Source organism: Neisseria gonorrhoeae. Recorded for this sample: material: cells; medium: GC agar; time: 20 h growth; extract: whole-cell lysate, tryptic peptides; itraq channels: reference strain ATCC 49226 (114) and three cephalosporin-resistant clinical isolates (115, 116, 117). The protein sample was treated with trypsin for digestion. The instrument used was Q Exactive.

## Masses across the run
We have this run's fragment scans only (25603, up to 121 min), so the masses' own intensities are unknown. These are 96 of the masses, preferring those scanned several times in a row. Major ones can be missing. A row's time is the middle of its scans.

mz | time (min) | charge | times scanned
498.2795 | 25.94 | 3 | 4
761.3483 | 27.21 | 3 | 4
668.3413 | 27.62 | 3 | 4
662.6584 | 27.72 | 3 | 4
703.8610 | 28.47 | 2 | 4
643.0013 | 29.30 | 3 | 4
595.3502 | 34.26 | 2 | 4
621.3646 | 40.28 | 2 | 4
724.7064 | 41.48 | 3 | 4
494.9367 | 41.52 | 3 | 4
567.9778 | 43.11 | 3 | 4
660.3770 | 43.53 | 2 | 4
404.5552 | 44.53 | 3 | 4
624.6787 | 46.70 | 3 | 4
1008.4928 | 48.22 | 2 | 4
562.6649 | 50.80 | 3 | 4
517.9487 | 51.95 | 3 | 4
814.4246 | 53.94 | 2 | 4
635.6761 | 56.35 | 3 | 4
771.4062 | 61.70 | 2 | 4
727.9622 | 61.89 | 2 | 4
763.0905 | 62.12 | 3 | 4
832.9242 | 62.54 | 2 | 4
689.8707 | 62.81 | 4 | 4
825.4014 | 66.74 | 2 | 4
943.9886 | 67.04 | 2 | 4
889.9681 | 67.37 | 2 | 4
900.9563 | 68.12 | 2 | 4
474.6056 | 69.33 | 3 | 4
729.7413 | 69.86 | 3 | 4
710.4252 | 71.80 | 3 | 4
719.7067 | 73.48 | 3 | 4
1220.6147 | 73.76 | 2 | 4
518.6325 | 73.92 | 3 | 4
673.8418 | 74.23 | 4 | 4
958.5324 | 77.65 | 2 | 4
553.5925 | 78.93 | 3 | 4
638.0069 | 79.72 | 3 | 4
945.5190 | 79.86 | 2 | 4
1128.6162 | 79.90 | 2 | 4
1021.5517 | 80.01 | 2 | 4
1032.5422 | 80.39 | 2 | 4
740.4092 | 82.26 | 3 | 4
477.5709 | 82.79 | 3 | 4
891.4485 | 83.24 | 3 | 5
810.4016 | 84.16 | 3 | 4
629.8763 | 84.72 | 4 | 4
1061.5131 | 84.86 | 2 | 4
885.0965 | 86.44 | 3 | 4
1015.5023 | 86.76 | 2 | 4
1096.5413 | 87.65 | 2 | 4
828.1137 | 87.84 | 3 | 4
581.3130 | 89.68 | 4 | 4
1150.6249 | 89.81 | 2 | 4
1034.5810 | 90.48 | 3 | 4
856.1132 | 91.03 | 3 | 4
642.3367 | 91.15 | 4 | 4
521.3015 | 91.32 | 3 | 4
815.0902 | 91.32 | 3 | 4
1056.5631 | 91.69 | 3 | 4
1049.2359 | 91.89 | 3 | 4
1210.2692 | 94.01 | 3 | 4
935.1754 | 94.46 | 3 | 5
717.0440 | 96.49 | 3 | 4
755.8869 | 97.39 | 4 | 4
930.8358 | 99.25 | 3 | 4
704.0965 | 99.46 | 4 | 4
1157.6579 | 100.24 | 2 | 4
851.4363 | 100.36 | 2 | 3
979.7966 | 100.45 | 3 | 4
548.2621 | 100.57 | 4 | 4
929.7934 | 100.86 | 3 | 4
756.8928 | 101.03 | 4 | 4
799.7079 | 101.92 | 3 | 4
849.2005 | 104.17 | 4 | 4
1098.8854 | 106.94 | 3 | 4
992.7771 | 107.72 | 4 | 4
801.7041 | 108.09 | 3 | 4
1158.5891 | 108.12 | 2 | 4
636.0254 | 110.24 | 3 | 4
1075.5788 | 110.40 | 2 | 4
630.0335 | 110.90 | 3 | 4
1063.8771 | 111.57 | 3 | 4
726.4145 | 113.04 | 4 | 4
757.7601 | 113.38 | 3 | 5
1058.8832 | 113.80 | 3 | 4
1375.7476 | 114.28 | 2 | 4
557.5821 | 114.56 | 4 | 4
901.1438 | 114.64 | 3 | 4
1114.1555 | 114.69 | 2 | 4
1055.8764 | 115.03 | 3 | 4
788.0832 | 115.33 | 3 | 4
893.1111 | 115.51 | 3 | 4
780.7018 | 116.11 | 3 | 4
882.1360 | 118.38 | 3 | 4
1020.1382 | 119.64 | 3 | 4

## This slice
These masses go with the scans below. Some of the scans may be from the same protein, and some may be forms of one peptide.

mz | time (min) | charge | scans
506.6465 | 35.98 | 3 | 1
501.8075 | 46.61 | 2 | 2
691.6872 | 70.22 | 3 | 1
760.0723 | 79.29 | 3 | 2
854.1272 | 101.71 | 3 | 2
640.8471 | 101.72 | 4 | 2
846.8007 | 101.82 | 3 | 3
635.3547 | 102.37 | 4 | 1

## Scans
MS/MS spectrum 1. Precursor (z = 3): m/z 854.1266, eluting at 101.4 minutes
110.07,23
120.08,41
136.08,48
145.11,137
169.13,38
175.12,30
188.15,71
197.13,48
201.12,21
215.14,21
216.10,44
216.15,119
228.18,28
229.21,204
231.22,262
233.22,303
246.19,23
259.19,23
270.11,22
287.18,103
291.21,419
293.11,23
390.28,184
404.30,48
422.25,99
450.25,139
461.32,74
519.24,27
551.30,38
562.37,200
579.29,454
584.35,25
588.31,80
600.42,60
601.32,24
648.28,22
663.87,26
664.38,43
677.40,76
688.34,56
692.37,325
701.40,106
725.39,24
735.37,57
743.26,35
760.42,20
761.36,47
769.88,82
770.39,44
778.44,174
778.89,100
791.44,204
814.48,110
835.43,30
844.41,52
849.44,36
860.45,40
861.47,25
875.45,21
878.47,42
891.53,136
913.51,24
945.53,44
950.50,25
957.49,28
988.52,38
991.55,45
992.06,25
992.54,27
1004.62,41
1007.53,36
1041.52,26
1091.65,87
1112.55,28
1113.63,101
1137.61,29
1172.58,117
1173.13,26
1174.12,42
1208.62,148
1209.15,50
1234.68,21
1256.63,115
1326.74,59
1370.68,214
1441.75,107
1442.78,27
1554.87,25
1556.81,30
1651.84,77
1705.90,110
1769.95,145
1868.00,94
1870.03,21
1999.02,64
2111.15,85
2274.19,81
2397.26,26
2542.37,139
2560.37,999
Peptide matches: {"[+144.1021]-AAYEIVSQLDNVSILTDTAVK[+144.1021], carrying a sodium ion in place of a proton (+21.982 Da) at an undetermined site": "90%"}
Ions assigned: immonium Y (136.08) | whole tag (145.11) | a1 (188.15) | internal-LT-H2O (197.13) | internal-SI (201.12) | internal-LT (215.14) | internal-SQ (216.10) | b1 (216.15) | a2 (259.19) | b2 (287.18) | y1 (291.21) | internal-YE (293.11) | y2 (390.28) | a3 (422.25) | b3 (450.25) | y3 (461.32) | a4 (551.30) | y4 (562.37) | b4 (579.29) | a5 (664.38) | y5 (677.40) | b5 (692.37) | y6-H2O (760.42) | y6 (778.44) | b6 (791.44) | b7-H2O (860.45) | b7 (878.47) | y7 (891.53) | b8-H2O (988.52) | y17²⁺ (991.55) | y8 (1004.62) | y9 (1091.65) | y19²⁺ (1137.61) | y20²⁺ (1173.13) | b10 (1256.63) | b11 (1370.68) | y12 (1441.75) | y13 (1554.87) | b14-H2O (1651.84) | y15 (1769.95) | b17 (1999.02) | y18 (2111.15) | y19 (2274.19) | p (2560.37)

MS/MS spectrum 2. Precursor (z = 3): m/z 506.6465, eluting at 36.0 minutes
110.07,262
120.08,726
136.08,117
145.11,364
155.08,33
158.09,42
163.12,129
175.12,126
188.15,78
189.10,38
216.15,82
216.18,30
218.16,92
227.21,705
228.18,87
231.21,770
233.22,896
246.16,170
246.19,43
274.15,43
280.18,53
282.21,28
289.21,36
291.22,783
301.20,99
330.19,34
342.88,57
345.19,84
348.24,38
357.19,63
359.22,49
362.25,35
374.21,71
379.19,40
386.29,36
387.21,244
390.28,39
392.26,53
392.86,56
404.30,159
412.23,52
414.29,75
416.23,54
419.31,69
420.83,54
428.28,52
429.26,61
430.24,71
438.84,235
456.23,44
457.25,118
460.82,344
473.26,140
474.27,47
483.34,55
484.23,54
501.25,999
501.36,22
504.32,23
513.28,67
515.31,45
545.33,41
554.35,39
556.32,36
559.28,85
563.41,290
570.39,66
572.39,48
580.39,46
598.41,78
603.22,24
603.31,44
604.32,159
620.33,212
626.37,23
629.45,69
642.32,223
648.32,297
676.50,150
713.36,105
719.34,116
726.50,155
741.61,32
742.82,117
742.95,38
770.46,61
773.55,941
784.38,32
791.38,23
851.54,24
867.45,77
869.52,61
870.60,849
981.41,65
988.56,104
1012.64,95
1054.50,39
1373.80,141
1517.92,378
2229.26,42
Peptide matches: {"[+144.1021]-AGNNFPPLK[+144.1021]K[+144.1021]": "90%"}
Ions assigned: immonium F (120.08) | whole tag (145.11) | a1 (188.15) | b1 (216.15) | y2²⁺ (282.21) | y1 (291.22) | a3 (359.22) | b3 (387.21) | a4 (473.26) | internal-PLK[+144.1021] (483.34) | b4-NH3 (484.23) | b4 (501.25) | y2 (563.41) | internal-PPLK[+144.1021] (580.39) | a5 (620.33) | b5 (648.32) | y3 (676.50) | y4 (773.55) | y5 (870.60) | p (1517.92)

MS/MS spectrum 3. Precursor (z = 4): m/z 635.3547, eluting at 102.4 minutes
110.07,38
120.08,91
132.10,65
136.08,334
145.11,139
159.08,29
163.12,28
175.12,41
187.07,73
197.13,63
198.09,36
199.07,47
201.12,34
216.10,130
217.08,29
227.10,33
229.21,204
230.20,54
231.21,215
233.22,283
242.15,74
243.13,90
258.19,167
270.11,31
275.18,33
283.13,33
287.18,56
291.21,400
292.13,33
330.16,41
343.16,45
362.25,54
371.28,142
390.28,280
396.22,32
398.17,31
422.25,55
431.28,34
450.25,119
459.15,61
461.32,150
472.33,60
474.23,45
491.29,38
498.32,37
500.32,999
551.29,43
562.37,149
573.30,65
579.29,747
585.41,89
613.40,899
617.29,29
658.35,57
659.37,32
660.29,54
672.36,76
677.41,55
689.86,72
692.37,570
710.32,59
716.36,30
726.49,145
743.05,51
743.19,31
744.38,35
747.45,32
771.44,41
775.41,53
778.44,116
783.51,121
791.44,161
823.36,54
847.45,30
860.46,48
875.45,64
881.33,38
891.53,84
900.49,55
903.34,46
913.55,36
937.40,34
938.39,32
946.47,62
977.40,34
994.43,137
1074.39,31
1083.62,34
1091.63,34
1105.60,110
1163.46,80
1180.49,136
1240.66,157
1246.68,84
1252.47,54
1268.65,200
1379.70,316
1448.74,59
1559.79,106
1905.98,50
Relative to scan 1, the neutral mass is about 21.97 Da lighter. The peaks in common include scan 1's b6, y1, y2, y3, y4, y6, y7 and y9.
Peptide matches: {"[+144.1021]-AAYEIVSQLDNVSILTDTAVK[+144.1021]": "99%"}
Ions assigned: immonium Y (136.08) | whole tag (145.11) | b2 (287.18) | y1 (291.21) | internal-LTD (330.16) | internal-LDN (343.16) | y2 (390.28) | a3 (422.25) | b3 (450.25) | y3 (461.32) | a4 (551.29) | y4 (562.37) | b4 (579.29) | b5 (692.37) | y6 (778.44) | b6 (791.44) | b7-H2O (860.46) | y7 (891.53) | y9 (1091.63)

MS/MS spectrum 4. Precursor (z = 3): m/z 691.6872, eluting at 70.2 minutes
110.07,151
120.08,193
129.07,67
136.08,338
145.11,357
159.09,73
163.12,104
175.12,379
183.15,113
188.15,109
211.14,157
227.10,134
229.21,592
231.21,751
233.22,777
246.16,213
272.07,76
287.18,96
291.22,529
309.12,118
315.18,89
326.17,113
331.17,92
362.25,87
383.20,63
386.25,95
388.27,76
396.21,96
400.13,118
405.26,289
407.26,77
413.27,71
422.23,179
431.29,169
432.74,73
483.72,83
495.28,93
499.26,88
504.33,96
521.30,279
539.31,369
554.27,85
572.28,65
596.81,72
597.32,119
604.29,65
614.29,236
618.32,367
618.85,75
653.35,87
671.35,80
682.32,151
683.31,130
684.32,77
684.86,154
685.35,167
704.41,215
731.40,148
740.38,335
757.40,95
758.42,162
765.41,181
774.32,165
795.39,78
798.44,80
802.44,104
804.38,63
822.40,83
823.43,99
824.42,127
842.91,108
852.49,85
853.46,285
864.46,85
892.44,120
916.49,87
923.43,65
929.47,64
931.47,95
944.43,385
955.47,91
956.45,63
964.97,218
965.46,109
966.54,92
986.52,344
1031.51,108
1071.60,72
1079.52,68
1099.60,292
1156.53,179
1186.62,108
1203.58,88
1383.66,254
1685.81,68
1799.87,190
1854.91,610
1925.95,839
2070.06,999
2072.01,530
Peptide matches: {"[+144.1021]-GEPADC[+57.0215]LGYLISNHNIR": "90%"}
Ions assigned: immonium H (110.07) | immonium Y (136.08) | whole tag (145.11) | y1 (175.12) | b2 (331.17) | b4 (499.26) | y4-H2O (521.30) | y4 (539.31) | b5 (614.29) | y5 (653.35) | y6 (740.38) | b6 (774.32) | y14²⁺ (823.43) | y7 (853.46) | b8 (944.43) | y8 (966.54) | y10 (1186.62) | y16-NH3 (1854.91)

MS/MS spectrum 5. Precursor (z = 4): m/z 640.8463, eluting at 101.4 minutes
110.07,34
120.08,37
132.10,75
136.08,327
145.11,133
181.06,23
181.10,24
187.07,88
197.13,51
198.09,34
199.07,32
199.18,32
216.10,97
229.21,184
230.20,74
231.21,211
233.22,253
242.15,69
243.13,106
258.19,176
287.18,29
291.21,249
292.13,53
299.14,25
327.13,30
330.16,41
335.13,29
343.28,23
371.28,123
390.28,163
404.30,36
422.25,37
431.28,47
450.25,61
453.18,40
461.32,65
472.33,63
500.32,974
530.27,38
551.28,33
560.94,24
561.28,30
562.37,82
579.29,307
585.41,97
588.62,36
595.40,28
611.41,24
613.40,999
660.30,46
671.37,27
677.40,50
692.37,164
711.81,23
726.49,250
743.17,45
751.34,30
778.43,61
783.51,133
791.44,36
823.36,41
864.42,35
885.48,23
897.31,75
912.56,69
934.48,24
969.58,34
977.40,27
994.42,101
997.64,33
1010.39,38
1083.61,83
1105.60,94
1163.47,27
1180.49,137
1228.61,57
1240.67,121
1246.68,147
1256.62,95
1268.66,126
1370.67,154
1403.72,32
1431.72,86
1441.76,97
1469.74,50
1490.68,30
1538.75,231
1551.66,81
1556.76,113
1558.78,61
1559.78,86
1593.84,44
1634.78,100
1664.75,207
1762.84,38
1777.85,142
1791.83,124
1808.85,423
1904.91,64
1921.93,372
Same neutral mass as scan 1, in a different charge state and at about the same time. Recurring here: scan 1's b10, b11, y1, y2, y3, y4, y5 and y12.
Peptide matches: {"[+144.1021]-AAYEIVSQLDNVSILTDTAVK[+144.1021] with a sodium ion in place of a proton (+21.982 Da); the site is not settled": "90%"}
Ions assigned: immonium Y (136.08) | whole tag (145.11) | b2 (287.18) | y1 (291.21) | internal-LTD (330.16) | y2 (390.28) | a3 (422.25) | b3 (450.25) | y3 (461.32) | b4-H2O (561.28) | y4 (562.37) | b4 (579.29) | y5 (677.40) | b5 (692.37) | b6 (791.44) | y15²⁺ (885.48) | b10 (1256.62) | b11 (1370.67) | y12 (1441.76) | b12 (1469.74) | b13-H2O (1538.75) | b13 (1556.76)

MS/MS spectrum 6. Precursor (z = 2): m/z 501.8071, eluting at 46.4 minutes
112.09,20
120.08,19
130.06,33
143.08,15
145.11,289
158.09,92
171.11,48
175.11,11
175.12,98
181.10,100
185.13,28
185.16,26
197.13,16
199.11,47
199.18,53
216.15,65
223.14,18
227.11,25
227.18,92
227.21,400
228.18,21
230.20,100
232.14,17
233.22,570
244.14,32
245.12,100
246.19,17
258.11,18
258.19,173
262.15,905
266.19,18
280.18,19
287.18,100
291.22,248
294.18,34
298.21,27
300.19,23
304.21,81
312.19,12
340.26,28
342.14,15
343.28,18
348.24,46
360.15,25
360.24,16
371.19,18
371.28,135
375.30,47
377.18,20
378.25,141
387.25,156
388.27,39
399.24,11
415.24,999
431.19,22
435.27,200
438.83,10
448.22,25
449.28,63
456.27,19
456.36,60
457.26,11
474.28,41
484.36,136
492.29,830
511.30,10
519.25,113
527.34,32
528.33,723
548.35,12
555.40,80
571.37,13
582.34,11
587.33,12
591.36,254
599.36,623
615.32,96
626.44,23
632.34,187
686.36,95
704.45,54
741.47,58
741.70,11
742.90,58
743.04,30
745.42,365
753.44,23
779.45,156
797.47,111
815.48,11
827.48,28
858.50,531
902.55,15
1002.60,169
Peptide matches: {"[+144.1021]-LLLAADSR": "99%"}
Ions assigned: immonium R-NH3 (112.09) | whole tag (145.11) | y1-NH3 (158.09) | y1 (175.12) | a1 (230.20) | y2-H2O (244.14) | y2-NH3 (245.12) | internal-AAD (258.11) | b1 (258.19) | y2 (262.15) | internal-LLA (298.21) | a2 (343.28) | y3-NH3 (360.15) | internal-LAAD (371.19) | b2 (371.28) | y3 (377.18) | y4-NH3 (431.19) | y4 (448.22) | a3 (456.36) | b3 (484.36) | y5 (519.25) | b4 (555.40) | b5 (626.44) | y6 (632.34) | y7 (745.42) | p (1002.60)
Probable second peptide in the scan: [+144.1021]-AAQIAPTLVGGSK[+144.1021], charge 3, m/z 500.97; its peaks: b2 (287.18) | y1 (291.22) | y2 (378.25) | b3 (415.24) | y3 (435.27) | y4 (492.29) | b4 (528.33) | y5 (591.36) | b5 (599.36) | y6 (704.45) | b7 (797.47) | y8 (902.55)

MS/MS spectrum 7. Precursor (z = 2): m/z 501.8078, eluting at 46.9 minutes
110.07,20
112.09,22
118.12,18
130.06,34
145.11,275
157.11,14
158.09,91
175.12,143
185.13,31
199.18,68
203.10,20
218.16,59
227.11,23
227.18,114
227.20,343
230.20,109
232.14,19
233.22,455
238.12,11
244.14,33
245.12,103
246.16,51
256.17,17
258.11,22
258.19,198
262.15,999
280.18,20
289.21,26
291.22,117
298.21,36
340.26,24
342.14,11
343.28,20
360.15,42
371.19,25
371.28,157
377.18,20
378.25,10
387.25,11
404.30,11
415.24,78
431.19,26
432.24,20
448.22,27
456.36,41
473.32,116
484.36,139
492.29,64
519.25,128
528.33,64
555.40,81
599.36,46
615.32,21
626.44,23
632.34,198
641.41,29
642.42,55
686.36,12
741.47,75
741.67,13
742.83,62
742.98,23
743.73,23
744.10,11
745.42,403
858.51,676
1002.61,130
The same precursor as scan 6. The peaks in common include scan 6's b5, y1, y2, y3, y4, y5, y6 and y7.
Peptide matches: {"[+144.1021]-LLLAADSR": "99%"}
Ions assigned: immonium R-NH3 (112.09) | whole tag (145.11) | y1-H2O (157.11) | y1-NH3 (158.09) | y1 (175.12) | internal-LA (185.13) | internal-LL-CO (199.18) | internal-LL (227.18) | a1 (230.20) | y2-H2O (244.14) | y2-NH3 (245.12) | internal-LAA (256.17) | internal-AAD (258.11) | b1 (258.19) | y2 (262.15) | internal-LLA (298.21) | a2 (343.28) | y3-NH3 (360.15) | internal-LAAD (371.19) | b2 (371.28) | y3 (377.18) | y4-NH3 (431.19) | y4 (448.22) | a3 (456.36) | b3 (484.36) | y5 (519.25) | b4 (555.40) | b5 (626.44) | y6 (632.34) | b6 (741.47) | y7 (745.42) | p (1002.61)
Probable second peptide in the scan: [+144.1021]-AAQIAPTLVGGSK[+144.1021], charge 3, m/z 500.97; its peaks: y1 (291.22) | y2 (378.25) | b3 (415.24) | y4 (492.29) | b4 (528.33) | b5 (599.36)

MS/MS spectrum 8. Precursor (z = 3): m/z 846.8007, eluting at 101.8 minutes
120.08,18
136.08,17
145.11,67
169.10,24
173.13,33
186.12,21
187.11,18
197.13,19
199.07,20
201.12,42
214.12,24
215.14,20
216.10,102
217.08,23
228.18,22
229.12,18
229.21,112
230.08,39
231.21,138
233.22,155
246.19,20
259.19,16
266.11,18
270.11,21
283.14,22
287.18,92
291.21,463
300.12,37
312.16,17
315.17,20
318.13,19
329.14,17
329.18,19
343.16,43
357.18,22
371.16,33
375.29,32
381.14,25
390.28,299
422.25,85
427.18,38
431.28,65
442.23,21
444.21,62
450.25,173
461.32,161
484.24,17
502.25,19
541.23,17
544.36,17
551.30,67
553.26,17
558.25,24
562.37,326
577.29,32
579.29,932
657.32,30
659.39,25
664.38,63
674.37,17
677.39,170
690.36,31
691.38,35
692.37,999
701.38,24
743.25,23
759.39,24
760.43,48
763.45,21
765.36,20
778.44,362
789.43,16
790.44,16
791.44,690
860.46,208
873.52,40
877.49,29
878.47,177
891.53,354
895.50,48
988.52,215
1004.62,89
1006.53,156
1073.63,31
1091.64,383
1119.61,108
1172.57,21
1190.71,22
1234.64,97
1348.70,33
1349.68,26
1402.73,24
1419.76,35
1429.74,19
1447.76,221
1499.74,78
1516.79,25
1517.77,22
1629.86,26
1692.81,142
The same neutral mass as scan 3, at another charge. Recurring here: that scan's b6, y1, y2, y3, y4, y6, y7 and y9.
Peptide matches: {"[+144.1021]-AAYEIVSQLDNVSILTDTAVK[+144.1021]": "99%"}
Ions assigned: immonium Y (136.08) | whole tag (145.11) | internal-VS-H2O (169.10) | internal-SI-CO (173.13) | internal-NV-CO (186.12) | internal-VS (187.11) | internal-LT-H2O (197.13) | internal-TD-H2O (199.07) | internal-SI (201.12) | internal-NV (214.12) | internal-LT (215.14) | internal-SQ (216.10) | internal-TD (217.08) | internal-LD (229.12) | internal-DN (230.08) | a2 (259.19) | b2 (287.18) | y1 (291.21) | internal-TDT-H2O (300.12) | internal-VSQ (315.17) | internal-TDT (318.13) | internal-DNV (329.14) | internal-SQL (329.18) | internal-LDN (343.16) | internal-QLD (357.18) | y2 (390.28) | a3 (422.25) | internal-LDNV (442.23) | internal-SQLD (444.21) | b3 (450.25) | y3 (461.32) | y4-H2O (544.36) | a4 (551.30) | y4 (562.37) | b4 (579.29) | y5-H2O (659.39) | a5 (664.38) | b5-H2O (674.37) | y5 (677.39) | b5 (692.37) | y12-H2O²⁺ (701.38) | y6-H2O (760.43) | a6 (763.45) | y6 (778.44) | b6 (791.44) | b7-H2O (860.46) | y7-H2O (873.52) | b7 (878.47) | y7 (891.53) | b8-H2O (988.52) | y8 (1004.62) | b8 (1006.53) | y9-H2O (1073.63) | y9 (1091.64) | b9 (1119.61) | y10 (1190.71) | b10 (1234.64) | b11 (1348.70) | a12 (1419.76) | b12-H2O (1429.74) | b12 (1447.76) | b13-H2O (1516.79) | b13-NH3 (1517.77) | b14-H2O (1629.86)

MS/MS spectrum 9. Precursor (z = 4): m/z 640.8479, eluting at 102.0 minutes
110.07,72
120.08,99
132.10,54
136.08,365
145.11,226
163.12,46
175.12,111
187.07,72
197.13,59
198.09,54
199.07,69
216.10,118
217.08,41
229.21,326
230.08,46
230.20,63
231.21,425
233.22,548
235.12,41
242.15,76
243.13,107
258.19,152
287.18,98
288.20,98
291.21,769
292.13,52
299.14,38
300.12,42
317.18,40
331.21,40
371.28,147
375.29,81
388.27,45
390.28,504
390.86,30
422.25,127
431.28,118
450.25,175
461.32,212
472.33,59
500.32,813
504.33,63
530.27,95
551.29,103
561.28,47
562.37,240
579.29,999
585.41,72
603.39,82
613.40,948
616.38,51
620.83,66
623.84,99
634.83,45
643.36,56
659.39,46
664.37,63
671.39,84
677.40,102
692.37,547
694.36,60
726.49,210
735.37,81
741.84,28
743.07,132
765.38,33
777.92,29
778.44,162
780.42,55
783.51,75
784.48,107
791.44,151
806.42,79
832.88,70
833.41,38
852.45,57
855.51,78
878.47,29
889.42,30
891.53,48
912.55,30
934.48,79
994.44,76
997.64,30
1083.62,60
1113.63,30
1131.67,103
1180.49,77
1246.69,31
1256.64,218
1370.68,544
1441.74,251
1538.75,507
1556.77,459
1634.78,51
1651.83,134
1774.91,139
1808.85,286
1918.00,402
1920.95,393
The same neutral mass as scan 1, in a different charge state. The peaks in common include that scan's y1, y2, y3, y4, y5, y6, y7 and y12.
Peptide matches: {"[+144.1021]-AAYEIVSQLDNVSILTDTAVK[+144.1021] with a sodium ion in place of a proton (+21.982 Da) (unlocalised)": "90%"}
Ions assigned: immonium Y (136.08) | whole tag (145.11) | internal-SQ-H2O (198.09) | internal-TD-H2O (199.07) | internal-SQ (216.10) | internal-TD (217.08) | internal-QL (242.15) | internal-EI (243.13) | b2 (287.18) | y1 (291.21) | y2 (390.28) | a3 (422.25) | b3 (450.25) | y3 (461.32) | a4 (551.29) | b4-H2O (561.28) | y4 (562.37) | b4 (579.29) | y5-H2O (659.39) | y5 (677.40) | b5 (692.37) | y13²⁺ (777.92) | y6 (778.44) | b6 (791.44) | b7 (878.47) | y7 (891.53) | b10 (1256.64) | b11 (1370.68) | y12 (1441.74) | b13-H2O (1538.75) | b13 (1556.77) | b14-H2O (1651.83)

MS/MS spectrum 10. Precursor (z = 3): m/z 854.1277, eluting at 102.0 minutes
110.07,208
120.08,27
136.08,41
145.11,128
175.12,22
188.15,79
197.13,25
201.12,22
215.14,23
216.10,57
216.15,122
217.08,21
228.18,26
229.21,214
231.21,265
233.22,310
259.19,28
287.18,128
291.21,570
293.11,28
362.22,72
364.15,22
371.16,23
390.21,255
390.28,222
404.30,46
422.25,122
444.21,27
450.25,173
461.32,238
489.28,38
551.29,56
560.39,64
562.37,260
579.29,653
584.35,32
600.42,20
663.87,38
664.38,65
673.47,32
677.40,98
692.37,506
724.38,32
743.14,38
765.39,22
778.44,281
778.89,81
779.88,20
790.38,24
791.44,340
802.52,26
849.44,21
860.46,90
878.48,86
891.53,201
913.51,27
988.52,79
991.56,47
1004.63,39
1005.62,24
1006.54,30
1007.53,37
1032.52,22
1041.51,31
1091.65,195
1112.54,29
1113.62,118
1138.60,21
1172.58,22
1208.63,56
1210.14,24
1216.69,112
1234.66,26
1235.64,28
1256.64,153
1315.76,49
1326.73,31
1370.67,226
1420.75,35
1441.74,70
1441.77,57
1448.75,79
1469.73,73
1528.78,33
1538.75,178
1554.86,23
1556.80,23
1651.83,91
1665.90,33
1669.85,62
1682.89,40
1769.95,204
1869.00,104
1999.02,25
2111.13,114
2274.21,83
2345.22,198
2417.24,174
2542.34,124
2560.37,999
Same neutral mass and time as scan 1, whose y8, y9, y12, y13, y15, y17²⁺, y18 and y19 recur. So this is probably the same peptide, though this scan can't settle it alone.
Peptide matches: no confident match

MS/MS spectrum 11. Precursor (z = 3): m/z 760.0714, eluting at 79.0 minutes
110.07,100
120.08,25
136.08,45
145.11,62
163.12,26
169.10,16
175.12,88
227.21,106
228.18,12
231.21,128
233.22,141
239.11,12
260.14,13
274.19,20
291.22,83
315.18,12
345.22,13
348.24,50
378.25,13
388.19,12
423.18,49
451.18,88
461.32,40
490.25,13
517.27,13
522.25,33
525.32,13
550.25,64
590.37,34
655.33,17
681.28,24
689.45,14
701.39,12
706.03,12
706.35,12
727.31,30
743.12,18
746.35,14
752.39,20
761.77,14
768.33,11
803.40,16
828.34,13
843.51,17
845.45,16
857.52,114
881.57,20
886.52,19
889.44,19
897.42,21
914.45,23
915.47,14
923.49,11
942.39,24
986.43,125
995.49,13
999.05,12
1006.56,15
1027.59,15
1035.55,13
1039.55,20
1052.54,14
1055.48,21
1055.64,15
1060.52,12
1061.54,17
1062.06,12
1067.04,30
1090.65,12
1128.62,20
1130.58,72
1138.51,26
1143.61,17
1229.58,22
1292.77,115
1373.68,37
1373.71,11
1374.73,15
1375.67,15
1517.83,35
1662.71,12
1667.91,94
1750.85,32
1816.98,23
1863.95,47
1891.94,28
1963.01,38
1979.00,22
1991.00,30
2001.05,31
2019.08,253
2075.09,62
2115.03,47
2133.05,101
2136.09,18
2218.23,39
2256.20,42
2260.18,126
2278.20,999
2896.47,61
Peptide matches: no reliable match

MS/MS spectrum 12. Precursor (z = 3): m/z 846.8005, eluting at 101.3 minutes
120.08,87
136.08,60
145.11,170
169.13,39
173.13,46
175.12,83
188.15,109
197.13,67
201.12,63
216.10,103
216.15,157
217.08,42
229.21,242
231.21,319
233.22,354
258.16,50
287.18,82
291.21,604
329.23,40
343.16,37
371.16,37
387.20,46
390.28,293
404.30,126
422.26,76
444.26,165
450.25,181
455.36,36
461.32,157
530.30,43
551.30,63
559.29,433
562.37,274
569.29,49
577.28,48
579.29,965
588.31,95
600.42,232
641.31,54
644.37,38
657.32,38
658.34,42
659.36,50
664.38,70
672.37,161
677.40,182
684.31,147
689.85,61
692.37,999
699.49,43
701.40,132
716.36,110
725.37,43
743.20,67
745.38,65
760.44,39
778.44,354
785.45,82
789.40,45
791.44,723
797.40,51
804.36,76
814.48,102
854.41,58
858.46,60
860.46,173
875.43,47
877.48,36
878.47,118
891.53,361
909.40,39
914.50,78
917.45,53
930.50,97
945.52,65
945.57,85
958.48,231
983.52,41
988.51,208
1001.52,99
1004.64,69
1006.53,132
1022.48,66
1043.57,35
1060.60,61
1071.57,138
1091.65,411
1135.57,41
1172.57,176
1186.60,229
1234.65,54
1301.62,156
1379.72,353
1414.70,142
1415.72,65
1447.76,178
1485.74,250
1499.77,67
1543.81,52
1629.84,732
The same precursor as scan 8. The peaks in common include scan 8's y1, y2, y3, y4, y5, y6, y7 and y9.
Peptide matches: {"[+144.1021]-AAYEIVSQLDNVSILTDTAVK[+144.1021]": "99%"}
Ions assigned: immonium Y (136.08) | whole tag (145.11) | internal-SI-CO (173.13) | a1 (188.15) | internal-SI (201.12) | internal-SQ (216.10) | b1 (216.15) | internal-TD (217.08) | b2 (287.18) | y1 (291.21) | internal-LDN (343.16) | y2 (390.28) | b3 (450.25) | y3 (461.32) | a4 (551.30) | y4 (562.37) | b4 (579.29) | y11-NH3²⁺ (644.37) | a5 (664.38) | y5 (677.40) | b5 (692.37) | y6-H2O (760.44) | y6 (778.44) | b6 (791.44) | b7-H2O (860.46) | b7 (878.47) | y7 (891.53) | b8-H2O (988.51) | b8 (1006.53) | y9 (1091.65) | b10 (1234.65) | b12 (1447.76)

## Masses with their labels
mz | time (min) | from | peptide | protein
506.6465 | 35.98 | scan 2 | [+144.1021]-AGNNFPPLK[+144.1021]K[+144.1021] | ubiH
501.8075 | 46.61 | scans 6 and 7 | [+144.1021]-LLLAADSR | ubiH
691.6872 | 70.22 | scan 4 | [+144.1021]-GEPADC[+57.0215]LGYLISNHNIR | ubiH
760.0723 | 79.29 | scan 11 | unknown | -
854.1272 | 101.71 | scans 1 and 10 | [+144.1021]-AAYEIVSQLDNVSILTDTAVK[+144.1021] with a sodium ion in place of a proton (+21.982 Da) (unlocalised) | ubiH
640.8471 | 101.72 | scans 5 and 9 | [+144.1021]-AAYEIVSQLDNVSILTDTAVK[+144.1021] with a sodium ion in place of a proton (+21.982 Da); the site is not settled | ubiH
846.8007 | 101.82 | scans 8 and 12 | [+144.1021]-AAYEIVSQLDNVSILTDTAVK[+144.1021] | ubiH
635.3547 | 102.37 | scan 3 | [+144.1021]-AAYEIVSQLDNVSILTDTAVK[+144.1021] | ubiH

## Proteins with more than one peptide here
- Scans 1, 2, 3, 4, 5, 6, 7, 8, 9 and 12: 4 peptides of Monooxygenase (ubiH, A0AB74EE49). These scans cover residues 169-185, 187-207, 230-237 and 444-453 of its 461 residues.